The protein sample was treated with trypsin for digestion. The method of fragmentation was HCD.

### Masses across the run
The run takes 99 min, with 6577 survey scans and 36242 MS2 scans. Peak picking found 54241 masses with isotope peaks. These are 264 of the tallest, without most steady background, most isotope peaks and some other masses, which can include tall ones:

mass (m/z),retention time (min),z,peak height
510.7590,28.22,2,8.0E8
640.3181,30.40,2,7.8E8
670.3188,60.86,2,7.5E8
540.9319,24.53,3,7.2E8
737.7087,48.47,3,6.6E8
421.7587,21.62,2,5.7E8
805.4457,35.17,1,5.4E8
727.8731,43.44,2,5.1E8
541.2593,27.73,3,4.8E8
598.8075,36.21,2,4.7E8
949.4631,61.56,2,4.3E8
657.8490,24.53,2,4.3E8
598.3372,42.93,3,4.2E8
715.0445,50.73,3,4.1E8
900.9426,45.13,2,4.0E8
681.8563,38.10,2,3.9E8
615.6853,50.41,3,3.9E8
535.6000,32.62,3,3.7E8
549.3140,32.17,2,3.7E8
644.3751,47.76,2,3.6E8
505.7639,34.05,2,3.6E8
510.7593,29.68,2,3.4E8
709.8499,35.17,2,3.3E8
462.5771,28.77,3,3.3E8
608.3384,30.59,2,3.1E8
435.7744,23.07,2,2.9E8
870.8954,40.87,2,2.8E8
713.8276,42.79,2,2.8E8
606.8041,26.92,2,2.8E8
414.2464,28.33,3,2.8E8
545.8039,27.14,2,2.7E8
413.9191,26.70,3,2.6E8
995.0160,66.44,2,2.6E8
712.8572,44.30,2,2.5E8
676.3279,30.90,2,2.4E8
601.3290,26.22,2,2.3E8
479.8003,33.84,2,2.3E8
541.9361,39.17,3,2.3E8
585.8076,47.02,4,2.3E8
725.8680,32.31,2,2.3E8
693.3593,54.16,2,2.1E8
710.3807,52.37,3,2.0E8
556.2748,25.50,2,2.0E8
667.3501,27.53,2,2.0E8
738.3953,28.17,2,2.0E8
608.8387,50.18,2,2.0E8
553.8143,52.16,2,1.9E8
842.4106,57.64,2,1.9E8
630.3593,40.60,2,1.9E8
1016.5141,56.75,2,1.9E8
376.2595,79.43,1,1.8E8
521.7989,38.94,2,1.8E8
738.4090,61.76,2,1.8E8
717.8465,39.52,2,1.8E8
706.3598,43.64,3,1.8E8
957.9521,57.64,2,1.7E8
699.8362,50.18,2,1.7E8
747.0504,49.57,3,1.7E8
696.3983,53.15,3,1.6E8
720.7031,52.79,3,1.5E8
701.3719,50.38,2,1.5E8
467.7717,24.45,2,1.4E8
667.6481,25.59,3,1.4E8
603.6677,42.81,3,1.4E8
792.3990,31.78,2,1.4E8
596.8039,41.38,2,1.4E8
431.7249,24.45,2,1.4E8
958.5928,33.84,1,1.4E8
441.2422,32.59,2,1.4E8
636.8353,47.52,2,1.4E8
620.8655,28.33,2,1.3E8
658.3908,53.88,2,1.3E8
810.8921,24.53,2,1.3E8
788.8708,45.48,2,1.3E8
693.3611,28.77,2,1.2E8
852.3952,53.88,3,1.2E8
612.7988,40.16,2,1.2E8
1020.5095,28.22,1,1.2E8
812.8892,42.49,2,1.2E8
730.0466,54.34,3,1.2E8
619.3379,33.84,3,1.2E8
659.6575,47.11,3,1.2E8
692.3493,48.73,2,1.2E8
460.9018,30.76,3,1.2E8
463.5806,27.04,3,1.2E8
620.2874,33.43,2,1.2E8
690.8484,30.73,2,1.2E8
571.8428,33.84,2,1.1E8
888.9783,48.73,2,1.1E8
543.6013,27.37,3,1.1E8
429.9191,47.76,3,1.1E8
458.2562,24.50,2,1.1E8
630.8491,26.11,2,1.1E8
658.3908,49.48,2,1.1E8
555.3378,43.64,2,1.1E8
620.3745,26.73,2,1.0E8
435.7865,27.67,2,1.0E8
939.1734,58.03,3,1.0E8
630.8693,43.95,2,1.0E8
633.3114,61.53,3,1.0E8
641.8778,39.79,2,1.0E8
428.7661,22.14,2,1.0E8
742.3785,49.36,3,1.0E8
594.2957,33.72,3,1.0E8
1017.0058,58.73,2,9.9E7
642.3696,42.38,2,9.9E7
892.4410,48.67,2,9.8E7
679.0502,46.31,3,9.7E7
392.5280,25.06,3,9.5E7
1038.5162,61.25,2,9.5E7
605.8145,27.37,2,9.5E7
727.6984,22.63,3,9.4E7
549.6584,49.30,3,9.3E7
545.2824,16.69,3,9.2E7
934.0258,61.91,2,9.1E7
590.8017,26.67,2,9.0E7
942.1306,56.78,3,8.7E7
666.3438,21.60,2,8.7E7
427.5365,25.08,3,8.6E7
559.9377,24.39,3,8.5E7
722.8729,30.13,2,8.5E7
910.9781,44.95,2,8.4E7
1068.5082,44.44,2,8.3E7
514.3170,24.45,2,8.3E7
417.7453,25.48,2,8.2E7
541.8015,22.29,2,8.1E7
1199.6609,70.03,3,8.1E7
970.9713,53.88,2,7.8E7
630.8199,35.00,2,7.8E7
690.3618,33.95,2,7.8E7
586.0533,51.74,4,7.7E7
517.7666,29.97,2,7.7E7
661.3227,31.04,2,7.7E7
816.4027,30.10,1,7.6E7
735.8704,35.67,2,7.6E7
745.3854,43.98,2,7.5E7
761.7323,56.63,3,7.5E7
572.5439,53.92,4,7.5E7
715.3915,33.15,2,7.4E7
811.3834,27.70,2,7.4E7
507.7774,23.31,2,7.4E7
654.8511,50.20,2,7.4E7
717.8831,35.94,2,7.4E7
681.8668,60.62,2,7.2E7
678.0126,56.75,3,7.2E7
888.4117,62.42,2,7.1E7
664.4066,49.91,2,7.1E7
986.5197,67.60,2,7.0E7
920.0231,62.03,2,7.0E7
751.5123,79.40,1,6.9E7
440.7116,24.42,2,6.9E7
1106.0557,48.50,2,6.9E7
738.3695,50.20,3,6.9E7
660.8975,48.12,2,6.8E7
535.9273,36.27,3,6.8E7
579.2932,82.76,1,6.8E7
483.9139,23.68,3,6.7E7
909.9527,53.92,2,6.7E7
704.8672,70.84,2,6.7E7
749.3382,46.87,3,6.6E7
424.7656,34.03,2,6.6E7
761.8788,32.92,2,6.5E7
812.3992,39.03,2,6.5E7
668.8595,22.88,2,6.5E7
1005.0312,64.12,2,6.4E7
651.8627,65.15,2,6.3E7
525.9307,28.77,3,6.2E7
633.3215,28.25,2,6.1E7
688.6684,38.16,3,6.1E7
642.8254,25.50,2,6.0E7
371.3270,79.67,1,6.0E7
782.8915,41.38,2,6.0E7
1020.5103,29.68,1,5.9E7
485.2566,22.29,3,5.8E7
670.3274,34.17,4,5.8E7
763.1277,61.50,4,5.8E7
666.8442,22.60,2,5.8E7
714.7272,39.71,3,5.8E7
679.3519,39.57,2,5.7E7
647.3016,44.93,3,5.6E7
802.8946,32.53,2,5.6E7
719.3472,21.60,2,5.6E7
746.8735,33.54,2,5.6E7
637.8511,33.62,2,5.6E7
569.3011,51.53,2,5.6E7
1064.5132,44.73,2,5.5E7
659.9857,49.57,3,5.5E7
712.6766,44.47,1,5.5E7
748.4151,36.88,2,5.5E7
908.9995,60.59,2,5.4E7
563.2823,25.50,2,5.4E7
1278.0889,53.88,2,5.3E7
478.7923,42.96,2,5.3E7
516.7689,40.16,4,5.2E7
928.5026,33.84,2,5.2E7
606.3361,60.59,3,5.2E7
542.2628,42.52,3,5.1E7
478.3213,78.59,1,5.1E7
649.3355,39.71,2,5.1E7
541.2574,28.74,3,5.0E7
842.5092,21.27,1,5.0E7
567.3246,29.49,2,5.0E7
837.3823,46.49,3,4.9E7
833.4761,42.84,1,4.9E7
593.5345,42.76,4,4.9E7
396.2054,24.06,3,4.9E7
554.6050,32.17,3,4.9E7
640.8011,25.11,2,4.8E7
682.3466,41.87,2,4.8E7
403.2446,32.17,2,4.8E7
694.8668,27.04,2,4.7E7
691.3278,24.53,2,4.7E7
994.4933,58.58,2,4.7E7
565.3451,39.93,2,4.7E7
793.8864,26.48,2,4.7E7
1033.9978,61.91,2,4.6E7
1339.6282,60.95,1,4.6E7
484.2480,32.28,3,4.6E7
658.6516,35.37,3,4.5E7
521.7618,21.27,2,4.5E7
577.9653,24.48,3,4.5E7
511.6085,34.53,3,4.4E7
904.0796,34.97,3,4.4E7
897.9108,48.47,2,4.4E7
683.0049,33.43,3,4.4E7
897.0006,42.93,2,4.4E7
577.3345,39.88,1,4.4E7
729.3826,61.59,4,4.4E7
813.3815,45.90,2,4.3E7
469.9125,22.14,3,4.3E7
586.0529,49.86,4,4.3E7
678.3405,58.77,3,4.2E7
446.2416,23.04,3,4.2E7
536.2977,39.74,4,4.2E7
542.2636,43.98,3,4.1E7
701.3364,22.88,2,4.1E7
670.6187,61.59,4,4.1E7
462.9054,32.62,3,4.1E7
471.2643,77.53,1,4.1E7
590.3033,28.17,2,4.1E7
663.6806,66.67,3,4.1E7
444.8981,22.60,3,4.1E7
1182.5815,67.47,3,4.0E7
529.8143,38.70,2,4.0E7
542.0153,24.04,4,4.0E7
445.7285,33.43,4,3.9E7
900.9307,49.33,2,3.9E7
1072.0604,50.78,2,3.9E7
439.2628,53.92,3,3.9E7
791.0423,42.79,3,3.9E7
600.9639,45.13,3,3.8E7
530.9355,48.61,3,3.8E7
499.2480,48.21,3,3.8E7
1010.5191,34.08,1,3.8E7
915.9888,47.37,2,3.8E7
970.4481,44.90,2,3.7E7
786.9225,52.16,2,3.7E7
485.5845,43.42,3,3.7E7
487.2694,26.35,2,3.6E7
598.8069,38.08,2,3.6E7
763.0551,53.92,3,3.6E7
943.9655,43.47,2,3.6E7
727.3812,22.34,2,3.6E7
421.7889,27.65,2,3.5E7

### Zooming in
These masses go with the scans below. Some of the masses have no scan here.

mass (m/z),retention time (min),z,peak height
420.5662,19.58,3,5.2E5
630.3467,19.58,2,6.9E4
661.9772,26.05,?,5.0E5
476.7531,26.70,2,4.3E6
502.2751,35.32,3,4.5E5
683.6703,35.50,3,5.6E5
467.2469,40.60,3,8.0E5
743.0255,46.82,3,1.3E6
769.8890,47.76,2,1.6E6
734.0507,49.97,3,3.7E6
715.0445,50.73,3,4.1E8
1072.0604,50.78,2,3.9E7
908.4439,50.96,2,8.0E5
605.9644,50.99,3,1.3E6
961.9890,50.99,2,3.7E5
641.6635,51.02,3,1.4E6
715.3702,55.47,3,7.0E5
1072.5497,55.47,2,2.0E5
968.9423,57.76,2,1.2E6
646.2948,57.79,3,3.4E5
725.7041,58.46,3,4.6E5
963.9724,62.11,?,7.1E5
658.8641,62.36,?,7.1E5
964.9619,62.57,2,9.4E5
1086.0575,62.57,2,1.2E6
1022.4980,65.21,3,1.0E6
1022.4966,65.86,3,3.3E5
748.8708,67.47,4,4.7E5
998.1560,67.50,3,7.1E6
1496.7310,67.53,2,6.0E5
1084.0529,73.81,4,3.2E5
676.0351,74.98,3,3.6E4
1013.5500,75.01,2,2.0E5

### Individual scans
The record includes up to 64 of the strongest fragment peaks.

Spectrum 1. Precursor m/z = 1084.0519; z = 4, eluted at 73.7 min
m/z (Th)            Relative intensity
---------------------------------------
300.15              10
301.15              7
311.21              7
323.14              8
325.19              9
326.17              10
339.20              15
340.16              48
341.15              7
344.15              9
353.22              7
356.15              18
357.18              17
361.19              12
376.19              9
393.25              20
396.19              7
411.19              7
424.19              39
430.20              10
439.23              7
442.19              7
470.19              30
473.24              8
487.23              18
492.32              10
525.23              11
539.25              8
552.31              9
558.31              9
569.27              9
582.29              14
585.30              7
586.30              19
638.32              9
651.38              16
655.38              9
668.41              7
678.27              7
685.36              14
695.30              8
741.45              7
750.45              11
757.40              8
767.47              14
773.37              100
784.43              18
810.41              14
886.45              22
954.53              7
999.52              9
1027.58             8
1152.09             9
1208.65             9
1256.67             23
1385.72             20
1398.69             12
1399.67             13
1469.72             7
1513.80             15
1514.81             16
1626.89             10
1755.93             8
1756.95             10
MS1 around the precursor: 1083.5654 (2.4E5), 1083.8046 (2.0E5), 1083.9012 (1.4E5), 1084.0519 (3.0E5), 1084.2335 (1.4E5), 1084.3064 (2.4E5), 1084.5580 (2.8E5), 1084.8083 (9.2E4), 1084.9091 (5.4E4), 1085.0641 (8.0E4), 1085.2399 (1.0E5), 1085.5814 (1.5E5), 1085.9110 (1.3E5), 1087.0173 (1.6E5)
Ranked matches:
#1 FFEITPEENPQLQDLDIFVN(+0.98)SVEIKEGSLLLPHYNSR via the M+1 peak: favoured
#2 FFEITPEENPQLQDLDIFVNSVEIKEGSLLLPHYNSR via the M+2 peak: outside chance
#3 FFEITPEEN(+0.98)PQLQDLDIFVNSVEIKEGSLLLPHYNSR via the M+1 peak: outside chance
The 1 Da shift has two readings: isotope or deamidation.
Matched peaks under the best match: 339.20: internal PQL, 340.16: internal NPQ, 344.15: internal DLD, 356.15: internal PEE, 376.19: y3, 396.19: a3, 424.19: b3, 470.19: internal PEEN, 539.25: y4, 582.29: internal PQLQD, 638.32: b5, 695.30: internal PEENPQ, 757.40: y13++, 773.37: y6, 886.45: y7, 999.52: y8, 1152.09: y20++, 1208.65: y21++, 1256.67: y11, 1385.72: y12, 1513.80: y13, 1514.81: y13 isotope, 1626.89: y14, 1755.93: y15

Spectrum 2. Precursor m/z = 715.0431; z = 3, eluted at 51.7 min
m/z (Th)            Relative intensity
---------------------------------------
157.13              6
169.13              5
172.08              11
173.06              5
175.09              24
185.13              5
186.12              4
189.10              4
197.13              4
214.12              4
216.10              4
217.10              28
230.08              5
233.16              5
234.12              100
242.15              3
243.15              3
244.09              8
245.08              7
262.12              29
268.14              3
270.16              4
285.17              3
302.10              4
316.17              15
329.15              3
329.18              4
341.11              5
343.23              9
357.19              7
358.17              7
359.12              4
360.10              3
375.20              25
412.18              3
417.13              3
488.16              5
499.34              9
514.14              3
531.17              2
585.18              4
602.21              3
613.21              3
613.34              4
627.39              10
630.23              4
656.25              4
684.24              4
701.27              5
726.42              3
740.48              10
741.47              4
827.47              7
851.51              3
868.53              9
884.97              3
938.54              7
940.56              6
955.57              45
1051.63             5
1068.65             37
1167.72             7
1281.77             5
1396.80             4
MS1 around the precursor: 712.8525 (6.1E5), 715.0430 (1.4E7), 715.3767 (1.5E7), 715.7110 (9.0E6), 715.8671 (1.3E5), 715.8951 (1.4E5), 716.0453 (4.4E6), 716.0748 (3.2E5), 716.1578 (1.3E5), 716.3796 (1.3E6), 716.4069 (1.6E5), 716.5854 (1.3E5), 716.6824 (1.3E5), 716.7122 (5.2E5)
Ranked matches:
#1 NFLAGDEDNVISQIQRPVK: secure
Matched peaks: 157.13: internal LA-CO, 169.13: internal PV-CO, 173.06: internal GD, 185.13: internal LA, 186.12: internal NV-CO, 197.13: internal PV, 214.12: internal NV, 216.10: internal SQ, 230.08: internal DN, 234.12: a2, 242.15: internal QI, 244.09: internal AGD, 245.08: internal DE, 262.12: b2, 285.17: internal QR, 302.10: internal GDE, 329.15: internal DNV, 329.18: internal ISQ, 341.11: internal EDN-H2O, 343.23: y3, 357.19: b3-H2O, 358.17: b3-NH3, 359.12: internal EDN, 360.10: internal DED, 375.20: b3, 417.13: internal GDED, 499.34: y4, 627.39: y5, 740.48: y6, 851.51: y7-NH3, 868.53: y7, 884.97: y16++, 938.54: y8-NH3, 955.57: y8, 1051.63: y9-NH3, 1068.65: y9, 1167.72: y10, 1281.77: y11, 1396.80: y12

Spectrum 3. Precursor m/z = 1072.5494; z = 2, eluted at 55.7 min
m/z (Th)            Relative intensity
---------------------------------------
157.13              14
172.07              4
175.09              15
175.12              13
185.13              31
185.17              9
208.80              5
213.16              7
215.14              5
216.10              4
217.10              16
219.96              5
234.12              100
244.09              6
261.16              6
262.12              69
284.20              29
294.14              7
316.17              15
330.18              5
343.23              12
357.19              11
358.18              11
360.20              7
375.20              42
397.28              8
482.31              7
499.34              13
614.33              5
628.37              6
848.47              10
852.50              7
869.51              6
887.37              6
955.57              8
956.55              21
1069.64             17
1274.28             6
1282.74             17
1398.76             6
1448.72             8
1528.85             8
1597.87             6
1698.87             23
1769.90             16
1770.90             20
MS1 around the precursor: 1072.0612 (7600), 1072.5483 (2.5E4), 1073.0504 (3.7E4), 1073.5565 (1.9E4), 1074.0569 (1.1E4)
Compared with scan 2, the neutral mass is about 0.98 Da heavier. Shared peaks include scan 2's b2, b3, y3 and y4. Moved by the same mass: scan 2's y5 to 628.37, y7 to 869.51, y8 to 956.55, y9 to 1069.64, y11 to 1282.74.
Ranked matches:
#1 NFLAGDEDNVISQIQ(+0.98)RPVK: probable
Matched peaks: 157.13: internal LA-CO, 185.13: internal LA, 185.17: internal VI-CO, 213.16: internal VI, 216.10: internal SQ, 234.12: a2, 244.09: internal AGD, 261.16: internal FL, 262.12: b2, 343.23: y3, 357.19: b3-H2O, 358.18: b3-NH3, 375.20: b3, 482.31: y4-NH3, 499.34: y4, 628.37: y5, 852.50: y7-NH3, 869.51: y7, 956.55: y8, 1069.64: y9, 1282.74: y11, 1698.87: y15, 1769.90: y16, 1770.90: y16 isotope

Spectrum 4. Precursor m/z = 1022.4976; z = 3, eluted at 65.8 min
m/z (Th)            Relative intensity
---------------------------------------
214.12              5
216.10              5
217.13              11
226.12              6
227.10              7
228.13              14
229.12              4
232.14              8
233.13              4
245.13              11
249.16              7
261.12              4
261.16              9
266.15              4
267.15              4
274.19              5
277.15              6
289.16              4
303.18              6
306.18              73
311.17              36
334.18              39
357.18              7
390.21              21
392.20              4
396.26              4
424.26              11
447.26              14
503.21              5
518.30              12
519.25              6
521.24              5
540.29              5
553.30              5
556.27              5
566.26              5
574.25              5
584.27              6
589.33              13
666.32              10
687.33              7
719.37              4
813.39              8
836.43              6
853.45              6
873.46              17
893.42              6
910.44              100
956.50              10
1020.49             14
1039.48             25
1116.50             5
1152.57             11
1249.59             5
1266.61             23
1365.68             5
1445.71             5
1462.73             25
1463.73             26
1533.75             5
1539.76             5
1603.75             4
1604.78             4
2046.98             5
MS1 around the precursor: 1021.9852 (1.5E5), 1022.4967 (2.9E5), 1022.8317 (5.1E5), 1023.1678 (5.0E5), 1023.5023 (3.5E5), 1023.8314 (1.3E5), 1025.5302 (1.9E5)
Ranked matches:
#1 (+57.02)-LYIAAFHM(+15.99)PPSSGSAPVNLEPFFESAGR: favoured
Matched peaks: 214.12: internal VN, 216.10: internal GSA, 217.13: internal PF-CO, 227.10: internal EP, 228.13: internal NL, 232.14: y2, 245.13: internal PF, 249.16: internal YI-CO, 277.15: internal YI, 303.18: y3, 306.18: a2, 311.17: internal PVN, 334.18: b2, 357.18: internal NLE, 390.21: y4, 392.20: internal PFF, 424.26: internal PVNL, 447.26: b3, 518.30: b4, 519.25: y5, 521.24: internal EPFF, 553.30: internal PVNLE, 589.33: b5, 666.32: y6, 813.39: y7, 873.46: b7, 893.42: y8-NH3, 910.44: y8, 956.50: b8-CH4SO, 1020.49: b8, 1039.48: y9, 1152.57: y10, 1249.59: y11-NH3, 1266.61: y11, 1365.68: y12, 1462.73: y13, 1463.73: y13 isotope, 1533.75: y14, 1539.76: b15-CH4SO, 1603.75: b15

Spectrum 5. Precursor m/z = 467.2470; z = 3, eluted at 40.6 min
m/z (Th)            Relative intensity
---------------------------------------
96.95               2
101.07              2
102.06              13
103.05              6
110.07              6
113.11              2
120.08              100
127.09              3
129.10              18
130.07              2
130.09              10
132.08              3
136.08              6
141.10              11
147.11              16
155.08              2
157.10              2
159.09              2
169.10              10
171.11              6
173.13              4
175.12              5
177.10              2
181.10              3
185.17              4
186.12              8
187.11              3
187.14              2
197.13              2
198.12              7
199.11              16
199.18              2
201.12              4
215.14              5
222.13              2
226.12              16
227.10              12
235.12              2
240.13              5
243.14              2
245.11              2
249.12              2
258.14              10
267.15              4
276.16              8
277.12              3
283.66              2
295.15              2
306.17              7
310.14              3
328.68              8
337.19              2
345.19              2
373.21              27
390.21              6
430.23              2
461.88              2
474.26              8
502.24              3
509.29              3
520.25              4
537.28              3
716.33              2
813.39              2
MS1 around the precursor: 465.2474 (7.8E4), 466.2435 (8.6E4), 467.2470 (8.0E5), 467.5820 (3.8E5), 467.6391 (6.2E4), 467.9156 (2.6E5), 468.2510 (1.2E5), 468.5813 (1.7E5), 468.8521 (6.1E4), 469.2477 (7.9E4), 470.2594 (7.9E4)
Ranked matches:
#1 (+57.02)-FGKFFEITPEK: uncertain
#2 FGK(+57.02)FFEITPEK: outside chance
Localization is not certain.
Matched peaks under the best match: 102.06: imm. E, 120.08: imm. F, 129.10: y1-H2O, 130.09: y1-NH3, 147.11: y1, 171.11: internal TP-CO, 177.10: a1, 181.10: internal TP-H2O, 186.12: internal GK, 187.11: y3++, 187.14: internal IT-CO, 197.13: internal IT-H2O, 199.11: internal TP, 215.14: internal IT, 227.10: internal PE, 249.12: internal FE-CO, 258.14: y2-H2O, 267.15: internal FF-CO, 276.16: y2, 277.12: internal FE, 295.15: internal FF, 373.21: y3, 390.21: b3, 474.26: y4, 509.29: a4, 520.25: b4-NH3, 537.28: b4, 813.39: b6

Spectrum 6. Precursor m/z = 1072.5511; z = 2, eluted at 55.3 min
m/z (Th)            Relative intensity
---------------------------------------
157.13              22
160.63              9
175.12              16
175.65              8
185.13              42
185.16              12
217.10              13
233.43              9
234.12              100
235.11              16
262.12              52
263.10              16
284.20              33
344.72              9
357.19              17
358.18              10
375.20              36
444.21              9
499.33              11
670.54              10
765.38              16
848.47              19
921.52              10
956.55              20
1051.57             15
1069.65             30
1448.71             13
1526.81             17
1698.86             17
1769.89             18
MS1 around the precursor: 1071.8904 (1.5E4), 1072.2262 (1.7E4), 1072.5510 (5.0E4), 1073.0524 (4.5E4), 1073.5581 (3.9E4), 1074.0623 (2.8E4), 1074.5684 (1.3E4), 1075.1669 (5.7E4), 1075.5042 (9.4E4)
Same precursor as scan 3 and at about the same time. Recurring here: scan 3's b2, b3, y4, y8, y9, y15 and y16.
Ranked matches:
#1 NFLAGDEDNVISQIQ(+0.98)RPVK: uncertain
#2 NFLAGDEDNVISQ(+0.98)IQRPVK: outside chance
Localization is not certain.
Matched peaks under the best match: 157.13: internal LA-CO, 185.13: internal LA, 234.12: a2, 262.12: b2, 357.19: b3-H2O, 358.18: b3-NH3, 375.20: b3, 499.33: y4, 956.55: y8, 1069.65: y9, 1526.81: y13, 1698.86: y15, 1769.89: y16

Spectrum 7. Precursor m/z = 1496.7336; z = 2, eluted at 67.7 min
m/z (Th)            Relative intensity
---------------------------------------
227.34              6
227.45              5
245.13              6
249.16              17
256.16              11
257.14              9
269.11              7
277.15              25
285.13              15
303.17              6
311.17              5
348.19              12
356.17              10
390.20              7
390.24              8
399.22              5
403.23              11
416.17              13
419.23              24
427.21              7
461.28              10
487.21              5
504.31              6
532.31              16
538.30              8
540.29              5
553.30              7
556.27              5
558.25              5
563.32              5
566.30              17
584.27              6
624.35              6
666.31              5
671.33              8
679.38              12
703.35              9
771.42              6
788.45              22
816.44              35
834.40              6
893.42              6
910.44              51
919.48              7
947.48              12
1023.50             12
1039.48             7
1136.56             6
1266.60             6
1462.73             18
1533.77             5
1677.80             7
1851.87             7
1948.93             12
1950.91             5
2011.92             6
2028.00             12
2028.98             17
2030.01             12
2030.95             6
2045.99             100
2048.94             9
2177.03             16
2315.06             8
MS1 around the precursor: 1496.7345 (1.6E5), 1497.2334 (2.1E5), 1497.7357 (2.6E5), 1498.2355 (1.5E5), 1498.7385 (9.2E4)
Ranked matches:
#1 LYIAAFHMPPSSGSAPVNLEPFFESAGR: secure
Matched peaks: 245.13: internal PF, 249.16: a2, 256.16: internal IAA, 257.14: internal FH-CO, 269.11: internal HM, 277.15: b2, 285.13: internal FH, 303.17: y3, 311.17: internal PVN, 348.19: internal YIA, 356.17: internal AFH, 390.20: y4, 390.24: b3, 403.23: internal IAAF, 416.17: internal FHM, 419.23: internal YIAA, 427.21: internal AAFH, 461.28: b4, 487.21: internal PSSGSA, 504.31: a5, 532.31: b5, 666.31: y6, 679.38: b6, 788.45: a7, 816.44: b7, 893.42: y8-NH3, 910.44: y8, 919.48: a8, 947.48: b8, 1023.50: y20++, 1039.48: y9, 1266.60: y11, 1462.73: y13, 1533.77: y14, 1677.80: y16, 1851.87: y18, 1948.93: y19, 2028.00: y20-H2O, 2028.98: y20-NH3, 2045.99: y20, 2177.03: y21

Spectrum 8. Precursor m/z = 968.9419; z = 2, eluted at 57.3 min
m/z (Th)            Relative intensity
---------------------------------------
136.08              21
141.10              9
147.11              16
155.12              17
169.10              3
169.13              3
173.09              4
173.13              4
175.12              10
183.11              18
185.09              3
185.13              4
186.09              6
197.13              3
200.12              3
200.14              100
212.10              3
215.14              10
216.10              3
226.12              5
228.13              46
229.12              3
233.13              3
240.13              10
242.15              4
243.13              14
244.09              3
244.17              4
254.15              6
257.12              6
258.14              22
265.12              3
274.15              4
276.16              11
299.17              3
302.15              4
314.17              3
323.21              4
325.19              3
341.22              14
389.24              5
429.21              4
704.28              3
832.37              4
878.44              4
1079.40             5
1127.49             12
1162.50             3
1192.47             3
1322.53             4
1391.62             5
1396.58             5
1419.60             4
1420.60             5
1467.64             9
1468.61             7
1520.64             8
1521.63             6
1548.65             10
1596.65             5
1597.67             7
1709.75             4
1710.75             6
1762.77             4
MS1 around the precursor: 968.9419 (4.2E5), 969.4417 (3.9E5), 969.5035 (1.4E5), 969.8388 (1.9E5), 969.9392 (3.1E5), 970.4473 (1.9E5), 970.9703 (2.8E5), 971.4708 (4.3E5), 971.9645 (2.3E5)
Ranked matches:
#1 NILEASFNTDYEEIEK + a sodium ion in place of a proton (+21.982 Da) (site open): probable
Matched peaks: 136.08: imm. Y, 147.11: y1, 200.14: a2, 215.14: internal LE-CO, 216.10: internal NT, 228.13: b2, 243.13: internal LE, 258.14: y2-H2O, 276.16: y2, 314.17: internal LEA, 323.21: b3-H2O, 341.22: b3, 389.24: y3, 832.37: y6, 1162.50: y9, 1391.62: a12, 1396.58: y11, 1419.60: b12, 1420.60: b12 isotope, 1520.64: a13, 1548.65: b13, 1596.65: y13, 1597.67: y13 isotope, 1709.75: y14, 1710.75: y14 isotope

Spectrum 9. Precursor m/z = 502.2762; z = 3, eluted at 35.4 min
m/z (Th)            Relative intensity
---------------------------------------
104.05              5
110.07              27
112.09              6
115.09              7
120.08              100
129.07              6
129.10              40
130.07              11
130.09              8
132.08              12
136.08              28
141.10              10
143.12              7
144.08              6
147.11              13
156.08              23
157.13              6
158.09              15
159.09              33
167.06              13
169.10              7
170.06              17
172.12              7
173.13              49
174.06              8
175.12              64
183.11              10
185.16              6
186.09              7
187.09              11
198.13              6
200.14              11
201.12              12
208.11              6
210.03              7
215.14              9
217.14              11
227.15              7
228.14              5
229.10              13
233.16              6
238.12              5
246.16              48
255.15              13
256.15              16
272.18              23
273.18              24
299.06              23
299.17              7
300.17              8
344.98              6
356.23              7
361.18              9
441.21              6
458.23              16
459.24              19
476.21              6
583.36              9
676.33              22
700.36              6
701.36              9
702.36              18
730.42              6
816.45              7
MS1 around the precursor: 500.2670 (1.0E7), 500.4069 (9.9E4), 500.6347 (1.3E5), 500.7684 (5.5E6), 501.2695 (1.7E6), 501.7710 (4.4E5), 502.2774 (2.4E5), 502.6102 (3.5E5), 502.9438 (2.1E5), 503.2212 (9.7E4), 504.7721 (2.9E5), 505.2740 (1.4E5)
Ranked matches:
#1 KGVAINFVTVDDAR: secure
Matched peaks: 112.09: imm. R-NH3, 120.08: imm. F, 158.09: y1-NH3, 169.10: b2-NH3, 175.12: y1, 228.14: internal GVA, 246.16: y2, 299.17: internal AIN, 356.23: b4, 361.18: y3, 476.21: y4, 583.36: b6, 676.33: y6, 730.42: b7

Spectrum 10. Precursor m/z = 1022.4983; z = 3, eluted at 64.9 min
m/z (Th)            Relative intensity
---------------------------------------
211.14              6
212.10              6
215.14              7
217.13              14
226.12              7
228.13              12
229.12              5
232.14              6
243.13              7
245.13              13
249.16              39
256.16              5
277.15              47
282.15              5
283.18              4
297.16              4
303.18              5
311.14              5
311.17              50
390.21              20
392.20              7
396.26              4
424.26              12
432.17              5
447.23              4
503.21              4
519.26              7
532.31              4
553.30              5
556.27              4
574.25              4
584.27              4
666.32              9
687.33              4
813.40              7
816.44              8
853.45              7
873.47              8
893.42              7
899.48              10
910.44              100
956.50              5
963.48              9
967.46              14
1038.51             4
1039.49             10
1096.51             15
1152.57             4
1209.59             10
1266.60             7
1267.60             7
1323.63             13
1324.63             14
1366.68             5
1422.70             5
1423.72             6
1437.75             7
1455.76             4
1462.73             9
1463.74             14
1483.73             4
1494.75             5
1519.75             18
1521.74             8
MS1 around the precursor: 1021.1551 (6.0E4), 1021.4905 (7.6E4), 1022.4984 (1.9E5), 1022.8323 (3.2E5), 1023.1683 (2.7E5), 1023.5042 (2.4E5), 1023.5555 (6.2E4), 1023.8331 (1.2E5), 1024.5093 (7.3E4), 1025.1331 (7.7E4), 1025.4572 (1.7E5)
Against scan 7, the neutral mass is about 73.02 Da heavier. The peaks in common include scan 7's b2, b5, b7, y3, y4, y6 and y8.
Ranked matches:
#1 LYIAAFHM(+15.99)PPSSGSAPVNLE(+57.02)PFFESAGR: favoured
Matched peaks: 217.13: internal PF-CO, 228.13: internal NL, 232.14: y2, 245.13: internal PF, 249.16: a2, 256.16: internal IAA, 277.15: b2, 282.15: internal PPS, 303.18: y3, 311.17: internal PVN, 390.21: y4, 392.20: internal PFF, 424.26: internal PVNL, 432.17: internal FHM(+15.99), 503.21: internal AFHM(+15.99), 519.26: y5, 532.31: b5, 666.32: y6, 813.40: y7, 816.44: b7, 893.42: y8-NH3, 899.48: b8-CH4SO, 910.44: y8, 963.48: b8, 1096.51: y9, 1209.59: y10, 1267.60: y23++, 1323.63: y11, 1324.63: y11 isotope, 1422.70: y12, 1423.72: y12 isotope, 1519.75: y13

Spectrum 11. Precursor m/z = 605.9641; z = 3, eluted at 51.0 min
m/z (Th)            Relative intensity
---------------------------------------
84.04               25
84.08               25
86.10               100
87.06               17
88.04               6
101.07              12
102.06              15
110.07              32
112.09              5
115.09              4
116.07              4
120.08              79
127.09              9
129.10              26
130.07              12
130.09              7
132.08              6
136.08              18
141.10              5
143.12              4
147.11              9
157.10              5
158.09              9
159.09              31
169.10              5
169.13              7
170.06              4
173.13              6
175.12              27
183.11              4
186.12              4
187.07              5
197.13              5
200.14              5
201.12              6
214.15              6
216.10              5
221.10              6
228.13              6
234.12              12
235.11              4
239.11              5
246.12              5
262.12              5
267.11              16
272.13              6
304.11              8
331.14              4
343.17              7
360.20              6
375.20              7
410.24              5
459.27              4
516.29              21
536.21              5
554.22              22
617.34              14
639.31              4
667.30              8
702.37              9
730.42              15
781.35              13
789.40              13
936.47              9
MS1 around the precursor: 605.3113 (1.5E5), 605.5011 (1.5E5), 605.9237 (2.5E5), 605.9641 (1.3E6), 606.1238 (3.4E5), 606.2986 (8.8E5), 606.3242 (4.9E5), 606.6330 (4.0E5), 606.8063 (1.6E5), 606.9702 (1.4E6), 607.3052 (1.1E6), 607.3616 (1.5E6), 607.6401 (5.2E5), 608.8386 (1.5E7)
Ranked matches:
#1 HETADINVFSWGVANR: secure
Matched peaks: 84.04: imm. E-H2O, 86.10: imm. L/I, 87.06: imm. N, 88.04: imm. D, 102.06: imm. E, 110.07: imm. H, 112.09: imm. R-NH3, 120.08: imm. F, 129.10: internal GV-CO, 157.10: internal GV, 158.09: y1-NH3, 159.09: imm. W, 175.12: y1, 187.07: internal AD, 200.14: internal IN-CO, 228.13: internal IN, 235.11: internal FS, 239.11: a2, 267.11: b2, 272.13: y2-NH3, 331.14: internal SWG, 343.17: y3-NH3, 360.20: y3, 459.27: y4, 516.29: y5, 536.21: b5-H2O, 554.22: b5, 639.31: a6, 667.30: b6, 702.37: y6, 781.35: b7, 789.40: y7, 936.47: y8

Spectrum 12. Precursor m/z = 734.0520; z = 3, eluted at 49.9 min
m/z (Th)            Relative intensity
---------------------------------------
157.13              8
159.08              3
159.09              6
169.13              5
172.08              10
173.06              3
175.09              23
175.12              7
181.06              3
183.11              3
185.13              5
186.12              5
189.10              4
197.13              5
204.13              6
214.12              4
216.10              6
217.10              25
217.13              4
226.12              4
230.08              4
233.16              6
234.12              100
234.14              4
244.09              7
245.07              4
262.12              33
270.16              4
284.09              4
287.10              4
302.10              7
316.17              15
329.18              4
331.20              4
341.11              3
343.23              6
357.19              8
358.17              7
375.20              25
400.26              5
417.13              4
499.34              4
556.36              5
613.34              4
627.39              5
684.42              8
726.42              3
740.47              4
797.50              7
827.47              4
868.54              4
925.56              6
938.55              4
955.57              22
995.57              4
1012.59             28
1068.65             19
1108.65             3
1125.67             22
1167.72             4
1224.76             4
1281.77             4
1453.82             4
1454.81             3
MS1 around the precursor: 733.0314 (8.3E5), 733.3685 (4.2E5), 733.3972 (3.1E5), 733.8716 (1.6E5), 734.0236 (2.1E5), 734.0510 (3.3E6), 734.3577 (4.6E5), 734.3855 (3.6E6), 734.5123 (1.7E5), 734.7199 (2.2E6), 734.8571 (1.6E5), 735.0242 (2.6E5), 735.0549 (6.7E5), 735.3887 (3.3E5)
Against scan 2, the neutral mass is about 57.03 Da heavier. Shared peaks include scan 2's b2 and b3. Shifted by that mass: scan 2's y3 to 400.26, y4 to 556.36, y5 to 684.42, y6 to 797.50, y7 to 925.56.
Ranked matches:
#1 NFLAGDEDNVISQIQRPVK(+57.02): favoured
Matched peaks: 157.13: internal LA-CO, 169.13: internal PV-CO, 173.06: internal GD, 185.13: internal LA, 186.12: y1-H2O, 197.13: internal PV, 204.13: y1, 214.12: internal NV, 216.10: internal SQ, 230.08: internal DN, 234.12: a2, 244.09: internal AGD, 245.07: internal DE, 262.12: b2, 284.09: internal GDE-H2O, 302.10: internal GDE, 329.18: internal ISQ, 357.19: b3-H2O, 358.17: b3-NH3, 375.20: b3, 400.26: y3, 417.13: internal GDED, 556.36: y4, 684.42: y5, 797.50: y6, 925.56: y7, 1012.59: y8, 1108.65: y9-NH3, 1125.67: y9, 1453.82: y12

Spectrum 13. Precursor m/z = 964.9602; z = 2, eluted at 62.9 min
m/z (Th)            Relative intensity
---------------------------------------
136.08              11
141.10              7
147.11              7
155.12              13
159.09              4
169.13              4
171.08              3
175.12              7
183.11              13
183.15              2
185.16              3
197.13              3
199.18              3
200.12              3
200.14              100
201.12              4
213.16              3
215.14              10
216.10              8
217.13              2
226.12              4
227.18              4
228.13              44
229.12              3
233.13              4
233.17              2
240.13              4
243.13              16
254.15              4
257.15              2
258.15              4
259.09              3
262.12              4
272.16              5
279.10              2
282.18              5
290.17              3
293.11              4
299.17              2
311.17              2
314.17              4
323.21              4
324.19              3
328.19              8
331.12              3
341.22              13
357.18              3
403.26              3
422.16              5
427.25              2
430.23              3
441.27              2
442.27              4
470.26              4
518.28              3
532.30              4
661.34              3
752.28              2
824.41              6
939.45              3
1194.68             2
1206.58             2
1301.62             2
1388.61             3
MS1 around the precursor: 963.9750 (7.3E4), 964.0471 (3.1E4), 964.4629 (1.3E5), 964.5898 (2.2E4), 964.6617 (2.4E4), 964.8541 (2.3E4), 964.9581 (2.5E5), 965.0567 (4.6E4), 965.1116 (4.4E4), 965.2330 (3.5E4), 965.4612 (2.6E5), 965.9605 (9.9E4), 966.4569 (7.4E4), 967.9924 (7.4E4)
Against scan 8, the neutral mass is about 7.96 Da lighter. The peaks in common include that scan's b2, b3 and y1. Shifted by that mass: scan 8's y6 to 824.41, y11 to 1388.61.
Ranked matches:
#1 NILEASFNTDYEEIE(+14.02)K: probable
Matched peaks: 136.08: imm. Y, 147.11: y1, 199.18: internal IL-CO, 200.14: a2, 215.14: internal LE-CO, 216.10: internal NT, 227.18: internal IL, 228.13: b2, 243.13: internal LE, 257.15: internal IE(+14.02), 259.09: internal EE, 262.12: internal FN, 272.16: y2-H2O, 279.10: internal DY, 290.17: y2, 293.11: internal YE, 314.17: internal LEA, 323.21: b3-H2O, 324.19: b3-NH3, 331.12: internal NTD, 341.22: b3, 403.26: y3, 422.16: internal YEE, 427.25: internal ILEA, 470.26: b4, 532.30: y4, 661.34: y5, 824.41: y6, 939.45: y7, 1388.61: y11

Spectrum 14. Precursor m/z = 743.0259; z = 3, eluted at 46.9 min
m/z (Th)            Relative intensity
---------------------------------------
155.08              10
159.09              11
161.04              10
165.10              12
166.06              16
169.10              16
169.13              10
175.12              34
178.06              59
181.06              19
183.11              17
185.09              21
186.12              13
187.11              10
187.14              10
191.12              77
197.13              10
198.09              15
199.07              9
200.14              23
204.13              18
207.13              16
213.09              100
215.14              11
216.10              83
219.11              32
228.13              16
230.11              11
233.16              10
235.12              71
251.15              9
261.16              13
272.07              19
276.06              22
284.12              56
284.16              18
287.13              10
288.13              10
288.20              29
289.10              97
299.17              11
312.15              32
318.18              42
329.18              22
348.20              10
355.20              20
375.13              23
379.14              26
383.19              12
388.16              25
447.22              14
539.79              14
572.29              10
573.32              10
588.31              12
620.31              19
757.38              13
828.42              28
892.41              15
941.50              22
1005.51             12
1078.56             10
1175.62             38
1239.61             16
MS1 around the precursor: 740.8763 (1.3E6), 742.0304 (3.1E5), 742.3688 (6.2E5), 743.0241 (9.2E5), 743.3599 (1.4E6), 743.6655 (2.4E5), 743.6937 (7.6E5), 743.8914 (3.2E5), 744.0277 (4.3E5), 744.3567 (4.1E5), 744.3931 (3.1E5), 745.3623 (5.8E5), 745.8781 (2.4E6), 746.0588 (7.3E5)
Ranked matches:
#1 AFC(+57.02)QVAPDVPHLANM(+15.99)LEGGGK: probable
Matched peaks: 186.12: y2-H2O, 187.11: y2-NH3, 191.12: a2, 204.13: y2, 219.11: b2, 261.16: y3, 318.18: y4, 379.14: b3, 447.22: y5, 588.31: y12-CH4SO++, 620.31: y12++, 757.38: y8-CH4SO, 828.42: y9-CH4SO, 892.41: y9, 941.50: y10-CH4SO, 1005.51: y10, 1078.56: y11-CH4SO, 1175.62: y12-CH4SO, 1239.61: y12

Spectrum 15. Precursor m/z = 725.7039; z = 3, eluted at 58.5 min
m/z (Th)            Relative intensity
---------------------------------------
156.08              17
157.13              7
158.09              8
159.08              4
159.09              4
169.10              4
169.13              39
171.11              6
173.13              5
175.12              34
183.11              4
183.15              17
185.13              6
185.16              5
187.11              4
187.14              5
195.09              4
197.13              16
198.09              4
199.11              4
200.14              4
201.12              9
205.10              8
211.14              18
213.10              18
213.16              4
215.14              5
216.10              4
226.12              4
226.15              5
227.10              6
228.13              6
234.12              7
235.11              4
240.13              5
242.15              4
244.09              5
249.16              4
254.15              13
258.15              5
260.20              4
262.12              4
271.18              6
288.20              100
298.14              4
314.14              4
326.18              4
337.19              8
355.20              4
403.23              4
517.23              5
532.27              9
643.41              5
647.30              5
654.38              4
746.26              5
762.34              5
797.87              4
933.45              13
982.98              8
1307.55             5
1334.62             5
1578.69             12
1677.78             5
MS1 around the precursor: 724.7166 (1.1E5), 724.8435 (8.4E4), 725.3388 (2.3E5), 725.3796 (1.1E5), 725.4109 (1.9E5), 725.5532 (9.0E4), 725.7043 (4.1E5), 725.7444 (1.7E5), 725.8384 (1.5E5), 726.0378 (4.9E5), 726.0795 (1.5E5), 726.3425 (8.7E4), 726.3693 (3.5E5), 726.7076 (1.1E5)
Ranked matches:
#1 LPVGTIAYLVN(+0.98)RDDDEDLR: probable
Matched peaks: 157.13: internal IA-CO, 158.09: y1-NH3, 159.08: internal GT, 169.13: internal PV-CO, 175.12: y1, 183.15: a2, 185.13: internal IA, 185.16: internal LV-CO, 187.14: internal TI-CO, 197.13: internal PV, 211.14: b2, 213.16: internal LV, 215.14: internal TI, 235.11: internal AY, 240.13: internal VGT-H2O, 254.15: internal PVG, 258.15: internal VGT, 271.18: y2-NH3, 288.20: y2, 355.20: internal PVGT, 403.23: y3, 517.23: y8++, 532.27: y4, 647.30: y5, 762.34: y12++, 797.87: y13++, 933.45: y16++, 982.98: y17++

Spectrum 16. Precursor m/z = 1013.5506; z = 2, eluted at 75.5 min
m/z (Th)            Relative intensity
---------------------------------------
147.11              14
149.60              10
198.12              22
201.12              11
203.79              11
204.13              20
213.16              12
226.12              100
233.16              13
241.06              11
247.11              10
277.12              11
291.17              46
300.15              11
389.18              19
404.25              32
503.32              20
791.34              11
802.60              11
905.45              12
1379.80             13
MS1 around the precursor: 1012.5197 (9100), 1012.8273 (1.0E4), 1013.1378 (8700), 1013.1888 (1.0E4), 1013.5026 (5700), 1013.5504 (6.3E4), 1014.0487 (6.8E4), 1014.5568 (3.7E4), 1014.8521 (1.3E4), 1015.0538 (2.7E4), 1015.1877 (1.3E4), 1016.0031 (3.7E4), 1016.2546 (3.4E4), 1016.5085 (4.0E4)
Ranked matches:
#1 FLPQYTDADFILVVLSGK: probable
Matched peaks: 147.11: y1, 204.13: y2, 233.16: a2, 291.17: y3, 389.18: internal PQY, 404.25: y4, 503.32: y5

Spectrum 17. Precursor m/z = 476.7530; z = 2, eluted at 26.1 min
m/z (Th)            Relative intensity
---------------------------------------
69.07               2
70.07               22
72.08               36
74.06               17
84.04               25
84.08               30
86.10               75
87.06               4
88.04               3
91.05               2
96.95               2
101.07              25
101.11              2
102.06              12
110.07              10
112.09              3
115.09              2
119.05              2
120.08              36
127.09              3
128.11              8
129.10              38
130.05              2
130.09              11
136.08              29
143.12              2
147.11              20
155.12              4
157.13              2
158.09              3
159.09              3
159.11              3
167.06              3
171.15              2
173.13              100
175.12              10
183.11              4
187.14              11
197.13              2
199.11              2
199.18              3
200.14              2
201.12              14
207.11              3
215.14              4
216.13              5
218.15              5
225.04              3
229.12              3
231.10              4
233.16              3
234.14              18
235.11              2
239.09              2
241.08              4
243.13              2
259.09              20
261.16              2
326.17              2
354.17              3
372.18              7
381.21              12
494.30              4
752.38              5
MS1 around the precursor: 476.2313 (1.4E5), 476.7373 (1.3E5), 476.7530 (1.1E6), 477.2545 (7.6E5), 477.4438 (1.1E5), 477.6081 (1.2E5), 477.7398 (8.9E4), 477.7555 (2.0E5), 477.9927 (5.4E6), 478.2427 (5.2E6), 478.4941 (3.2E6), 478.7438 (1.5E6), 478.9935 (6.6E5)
Ranked matches:
#1 TVEEIFSK: secure
Matched peaks: 72.08: imm. V, 74.06: a1, 84.04: imm. E-H2O, 84.08: imm. K-NH3, 86.10: imm. L/I, 101.11: imm. K, 102.06: imm. E, 120.08: imm. F, 129.10: y1-H2O, 130.09: y1-NH3, 147.11: y1, 173.13: a2, 183.11: b2-H2O, 201.12: b2, 207.11: internal FS-CO, 215.14: internal EI-CO, 216.13: y2-H2O, 229.12: internal VE, 231.10: internal EE-CO, 233.16: internal IF-CO, 234.14: y2, 235.11: internal FS, 241.08: internal EE-H2O, 243.13: internal EI, 259.09: internal EE, 261.16: internal IF, 354.17: internal EEI-H2O, 372.18: internal EEI, 381.21: y3, 494.30: y4, 752.38: y6

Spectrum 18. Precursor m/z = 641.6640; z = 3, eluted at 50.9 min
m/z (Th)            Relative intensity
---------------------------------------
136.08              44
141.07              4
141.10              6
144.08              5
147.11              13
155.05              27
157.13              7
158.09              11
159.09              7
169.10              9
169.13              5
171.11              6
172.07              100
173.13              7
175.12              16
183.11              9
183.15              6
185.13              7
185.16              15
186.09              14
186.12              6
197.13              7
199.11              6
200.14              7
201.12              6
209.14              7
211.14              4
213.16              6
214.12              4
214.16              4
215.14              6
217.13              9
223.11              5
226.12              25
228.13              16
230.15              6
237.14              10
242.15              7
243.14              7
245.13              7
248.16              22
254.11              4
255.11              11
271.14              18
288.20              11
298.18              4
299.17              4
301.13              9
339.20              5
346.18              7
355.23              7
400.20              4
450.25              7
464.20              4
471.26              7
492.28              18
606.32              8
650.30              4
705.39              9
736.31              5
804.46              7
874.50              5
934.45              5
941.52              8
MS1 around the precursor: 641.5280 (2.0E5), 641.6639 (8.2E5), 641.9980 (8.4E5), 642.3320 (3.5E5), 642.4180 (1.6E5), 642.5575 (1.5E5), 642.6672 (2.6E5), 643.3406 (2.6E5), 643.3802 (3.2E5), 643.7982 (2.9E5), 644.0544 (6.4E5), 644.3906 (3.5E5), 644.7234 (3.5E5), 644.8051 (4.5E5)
Ranked matches:
#1 GNVLNASYYHVVNPFTK: secure
Matched peaks: 136.08: imm. Y, 144.08: a2, 147.11: y1, 155.05: b2-NH3, 158.09: internal NA-CO, 172.07: b2, 185.16: internal VL-CO, 186.09: internal NA, 186.12: internal NV-CO, 200.14: internal LN-CO, 209.14: internal HV-CO, 213.16: internal VL, 214.12: internal NV, 217.13: internal PF-CO, 228.13: internal LN, 230.15: y2-H2O, 237.14: internal HV, 243.14: a3, 245.13: internal PF, 248.16: y2, 254.11: b3-NH3, 271.14: b3, 299.17: internal LNA, 301.13: internal YH, 346.18: internal PFT, 400.20: internal YHV, 450.25: internal HVVN, 464.20: internal YYH, 471.26: y8++, 492.28: y4, 606.32: y5, 705.39: y6, 804.46: y7, 941.52: y8

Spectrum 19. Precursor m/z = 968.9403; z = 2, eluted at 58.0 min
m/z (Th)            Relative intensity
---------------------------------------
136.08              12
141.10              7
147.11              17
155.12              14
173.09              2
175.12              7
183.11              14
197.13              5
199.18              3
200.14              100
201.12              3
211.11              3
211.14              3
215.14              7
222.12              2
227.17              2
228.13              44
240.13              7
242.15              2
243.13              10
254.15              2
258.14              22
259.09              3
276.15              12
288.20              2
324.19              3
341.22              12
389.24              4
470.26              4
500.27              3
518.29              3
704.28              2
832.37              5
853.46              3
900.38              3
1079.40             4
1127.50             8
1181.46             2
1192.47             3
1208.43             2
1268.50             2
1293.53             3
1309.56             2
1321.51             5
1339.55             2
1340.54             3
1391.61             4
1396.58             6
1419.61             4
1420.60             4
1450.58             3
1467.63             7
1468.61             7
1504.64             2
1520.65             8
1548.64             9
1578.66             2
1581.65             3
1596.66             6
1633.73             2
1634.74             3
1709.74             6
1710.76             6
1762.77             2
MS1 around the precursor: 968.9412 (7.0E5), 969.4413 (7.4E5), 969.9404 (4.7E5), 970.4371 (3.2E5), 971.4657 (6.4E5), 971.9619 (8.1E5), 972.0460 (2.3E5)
The same precursor as scan 8. A modification may sit on another residue here, which would move the fragments between the two sites. Recurring here: scan 8's b12, b13, y1, y2, y3, y11, y13 and y14.
Ranked matches:
#1 NILEASFNTDYEEIEK with a sodium ion in place of a proton (+21.982 Da) (unlocalised): probable
Matched peaks: 136.08: imm. Y, 147.11: y1, 199.18: internal IL-CO, 200.14: a2, 211.11: b2-NH3, 215.14: internal LE-CO, 227.17: internal IL, 228.13: b2, 243.13: internal LE, 258.14: y2-H2O, 259.09: internal EE, 276.15: y2, 324.19: b3-NH3, 341.22: b3, 389.24: y3, 470.26: b4, 500.27: y4-H2O, 518.29: y4, 1127.50: b10, 1309.56: y10, 1391.61: a12, 1396.58: y11, 1419.61: b12, 1450.58: y12-NH3, 1467.63: y12, 1520.65: a13, 1548.64: b13, 1578.66: y13-H2O, 1596.66: y13, 1709.74: y14

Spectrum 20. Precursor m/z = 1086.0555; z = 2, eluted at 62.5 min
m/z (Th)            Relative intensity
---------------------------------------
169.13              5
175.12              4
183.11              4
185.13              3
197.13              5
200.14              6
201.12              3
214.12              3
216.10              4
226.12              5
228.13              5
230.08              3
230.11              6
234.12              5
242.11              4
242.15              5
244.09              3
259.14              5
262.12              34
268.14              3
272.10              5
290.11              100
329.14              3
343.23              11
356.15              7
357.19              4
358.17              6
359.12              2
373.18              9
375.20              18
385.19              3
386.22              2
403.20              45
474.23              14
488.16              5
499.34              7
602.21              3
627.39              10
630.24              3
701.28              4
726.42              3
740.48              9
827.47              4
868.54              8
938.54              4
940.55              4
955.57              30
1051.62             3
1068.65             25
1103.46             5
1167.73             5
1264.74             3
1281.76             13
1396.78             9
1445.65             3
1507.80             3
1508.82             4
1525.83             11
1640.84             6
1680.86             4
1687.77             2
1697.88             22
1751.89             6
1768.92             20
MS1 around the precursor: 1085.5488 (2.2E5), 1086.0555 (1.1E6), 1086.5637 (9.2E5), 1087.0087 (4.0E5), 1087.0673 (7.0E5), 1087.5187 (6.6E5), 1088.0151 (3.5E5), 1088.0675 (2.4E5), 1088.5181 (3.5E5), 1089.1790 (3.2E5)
Against scan 2, this peptide measures about 27.99 Da heavier. Recurring here: that scan's y4, y5, y6, y7, y8, y9, y11 and y12. Moved by the same mass: scan 2's b2 to 290.11, b3 to 403.20.
Ranked matches:
#1 (+27.99)-NFLAGDEDNVISQIQRPVK: probable
Matched peaks: 169.13: internal PV-CO, 183.11: internal IS-H2O, 185.13: internal LA, 197.13: internal PV, 201.12: internal IS, 214.12: internal NV, 216.10: internal SQ, 230.08: internal DN, 242.15: internal QI, 244.09: internal AGD, 262.12: a2, 272.10: b2-H2O, 290.11: b2, 329.14: internal DNV, 343.23: y3, 359.12: internal EDN, 375.20: a3, 385.19: b3-H2O, 403.20: b3, 474.23: b4, 499.34: y4, 627.39: y5, 740.48: y6, 868.54: y7, 938.54: y8-NH3, 955.57: y8, 1051.62: y9-NH3, 1068.65: y9, 1103.46: b10, 1264.74: y11-NH3, 1281.76: y11, 1396.78: y12, 1508.82: y13-NH3, 1525.83: y13, 1680.86: y15-NH3, 1697.88: y15, 1751.89: y16-NH3, 1768.92: y16

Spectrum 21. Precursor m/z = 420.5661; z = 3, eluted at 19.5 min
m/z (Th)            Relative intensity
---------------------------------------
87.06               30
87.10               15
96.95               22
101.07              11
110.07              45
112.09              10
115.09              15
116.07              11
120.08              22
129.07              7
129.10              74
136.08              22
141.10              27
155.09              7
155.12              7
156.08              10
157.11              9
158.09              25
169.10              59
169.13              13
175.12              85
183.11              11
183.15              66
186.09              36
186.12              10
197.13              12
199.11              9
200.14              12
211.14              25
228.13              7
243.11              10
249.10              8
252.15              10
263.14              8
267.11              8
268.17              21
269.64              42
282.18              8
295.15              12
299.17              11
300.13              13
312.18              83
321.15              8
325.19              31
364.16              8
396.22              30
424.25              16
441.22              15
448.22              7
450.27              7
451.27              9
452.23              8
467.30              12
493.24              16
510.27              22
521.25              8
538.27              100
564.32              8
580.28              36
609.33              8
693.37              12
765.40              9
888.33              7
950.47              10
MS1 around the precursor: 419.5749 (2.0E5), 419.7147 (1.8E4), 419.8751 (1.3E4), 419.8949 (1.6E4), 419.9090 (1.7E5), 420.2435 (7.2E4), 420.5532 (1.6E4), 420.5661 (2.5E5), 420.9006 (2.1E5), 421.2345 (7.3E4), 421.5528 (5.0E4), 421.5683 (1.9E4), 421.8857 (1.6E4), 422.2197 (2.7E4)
Ranked matches:
#1 VPLNANIPEHR: secure
Matched peaks: 87.06: imm. N, 110.07: imm. H, 112.09: imm. R-NH3, 157.11: y1-H2O, 158.09: y1-NH3, 169.13: a2, 175.12: y1, 197.13: b2, 269.64: y4++, 295.15: y2-NH3, 299.17: internal LNA, 300.13: internal NAN, 312.18: y2, 325.19: internal PLN, 364.16: internal PEH, 396.22: internal PLNA, 424.25: b4, 441.22: y3, 510.27: internal PLNAN, 521.25: y4-NH3, 538.27: y4, 609.33: b6, 765.40: y6, 950.47: y8
Likely also present: AKPAVPLGANYR (3+, m/z 419.57): 200.14: b2, 452.23: y3, 467.30: b5, 580.28: y5, 693.37: y6

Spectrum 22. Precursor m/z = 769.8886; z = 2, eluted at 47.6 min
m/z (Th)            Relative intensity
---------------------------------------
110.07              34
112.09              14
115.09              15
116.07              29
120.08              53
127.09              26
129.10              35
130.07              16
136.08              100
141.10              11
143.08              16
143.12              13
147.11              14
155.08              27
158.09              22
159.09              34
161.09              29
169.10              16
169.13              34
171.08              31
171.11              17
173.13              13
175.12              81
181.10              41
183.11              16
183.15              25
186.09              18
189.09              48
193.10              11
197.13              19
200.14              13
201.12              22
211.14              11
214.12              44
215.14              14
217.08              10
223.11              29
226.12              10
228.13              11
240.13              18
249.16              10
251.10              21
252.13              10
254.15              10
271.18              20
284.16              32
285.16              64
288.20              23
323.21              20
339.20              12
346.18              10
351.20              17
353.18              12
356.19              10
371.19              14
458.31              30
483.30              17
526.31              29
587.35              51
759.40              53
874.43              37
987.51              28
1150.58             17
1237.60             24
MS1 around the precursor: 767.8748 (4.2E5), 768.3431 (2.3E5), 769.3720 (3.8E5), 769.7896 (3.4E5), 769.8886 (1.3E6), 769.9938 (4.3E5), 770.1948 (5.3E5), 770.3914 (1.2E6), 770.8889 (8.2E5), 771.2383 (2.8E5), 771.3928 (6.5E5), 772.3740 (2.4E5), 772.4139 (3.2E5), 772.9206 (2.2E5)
Ranked matches:
#1 STISYIDGDEGILR: secure
Matched peaks: 112.09: imm. R-NH3, 136.08: imm. Y, 158.09: y1-NH3, 161.09: a2, 171.08: b2-H2O, 175.12: y1, 189.09: b2, 271.18: y2-NH3, 284.16: b3-H2O, 288.20: y2, 371.19: b4-H2O, 458.31: y4, 587.35: y5, 759.40: y7, 874.43: y8, 987.51: y9, 1150.58: y10, 1237.60: y11

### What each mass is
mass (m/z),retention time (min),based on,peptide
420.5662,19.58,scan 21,VPLNANIPEHR
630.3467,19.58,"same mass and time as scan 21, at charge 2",VPLNANIPEHR
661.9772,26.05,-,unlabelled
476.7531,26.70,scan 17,TVEEIFSK
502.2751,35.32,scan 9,KGVAINFVTVDDAR
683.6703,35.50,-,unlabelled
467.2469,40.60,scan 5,(+57.02)-FGKFFEITPEK (only a guess)
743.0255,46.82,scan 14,AFC(+57.02)QVAPDVPHLANM(+15.99)LEGGGK
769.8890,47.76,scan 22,STISYIDGDEGILR
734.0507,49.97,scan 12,NFLAGDEDNVISQIQRPVK(+57.02) (uncertain)
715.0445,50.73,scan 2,NFLAGDEDNVISQIQRPVK
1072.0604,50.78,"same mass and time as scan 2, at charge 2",NFLAGDEDNVISQIQRPVK
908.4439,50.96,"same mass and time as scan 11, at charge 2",HETADINVFSWGVANR
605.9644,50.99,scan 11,HETADINVFSWGVANR
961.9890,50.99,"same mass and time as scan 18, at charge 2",GNVLNASYYHVVNPFTK
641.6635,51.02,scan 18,GNVLNASYYHVVNPFTK
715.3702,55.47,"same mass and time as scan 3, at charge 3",NFLAGDEDNVISQIQ(+0.98)RPVK
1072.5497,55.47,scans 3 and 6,NFLAGDEDNVISQIQ(+0.98)RPVK
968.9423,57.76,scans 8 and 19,NILEASFNTDYEEIEK with a sodium ion in place of a proton (+21.982 Da); the site is not settled
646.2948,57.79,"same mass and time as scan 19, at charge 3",NILEASFNTDYEEIEK with a sodium ion in place of a proton (+21.982 Da); the site is not settled
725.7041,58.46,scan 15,LPVGTIAYLVN(+0.98)RDDDEDLR
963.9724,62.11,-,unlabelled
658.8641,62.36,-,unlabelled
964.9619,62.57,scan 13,NILEASFNTDYEEIE(+14.02)K
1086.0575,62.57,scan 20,(+27.99)-NFLAGDEDNVISQIQRPVK
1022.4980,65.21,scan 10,LYIAAFHM(+15.99)PPSSGSAPVNLE(+57.02)PFFESAGR (uncertain)
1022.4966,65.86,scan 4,(+57.02)-LYIAAFHM(+15.99)PPSSGSAPVNLEPFFESAGR (uncertain)
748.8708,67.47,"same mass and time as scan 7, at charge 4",LYIAAFHMPPSSGSAPVNLEPFFESAGR
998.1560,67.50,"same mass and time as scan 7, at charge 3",LYIAAFHMPPSSGSAPVNLEPFFESAGR
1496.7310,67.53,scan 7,LYIAAFHMPPSSGSAPVNLEPFFESAGR
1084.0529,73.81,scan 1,FFEITPEENPQLQDLDIFVN(+0.98)SVEIKEGSLLLPHYNSR via the M+1 peak (uncertain)
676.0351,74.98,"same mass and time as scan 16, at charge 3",FLPQYTDADFILVVLSGK
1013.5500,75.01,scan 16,FLPQYTDADFILVVLSGK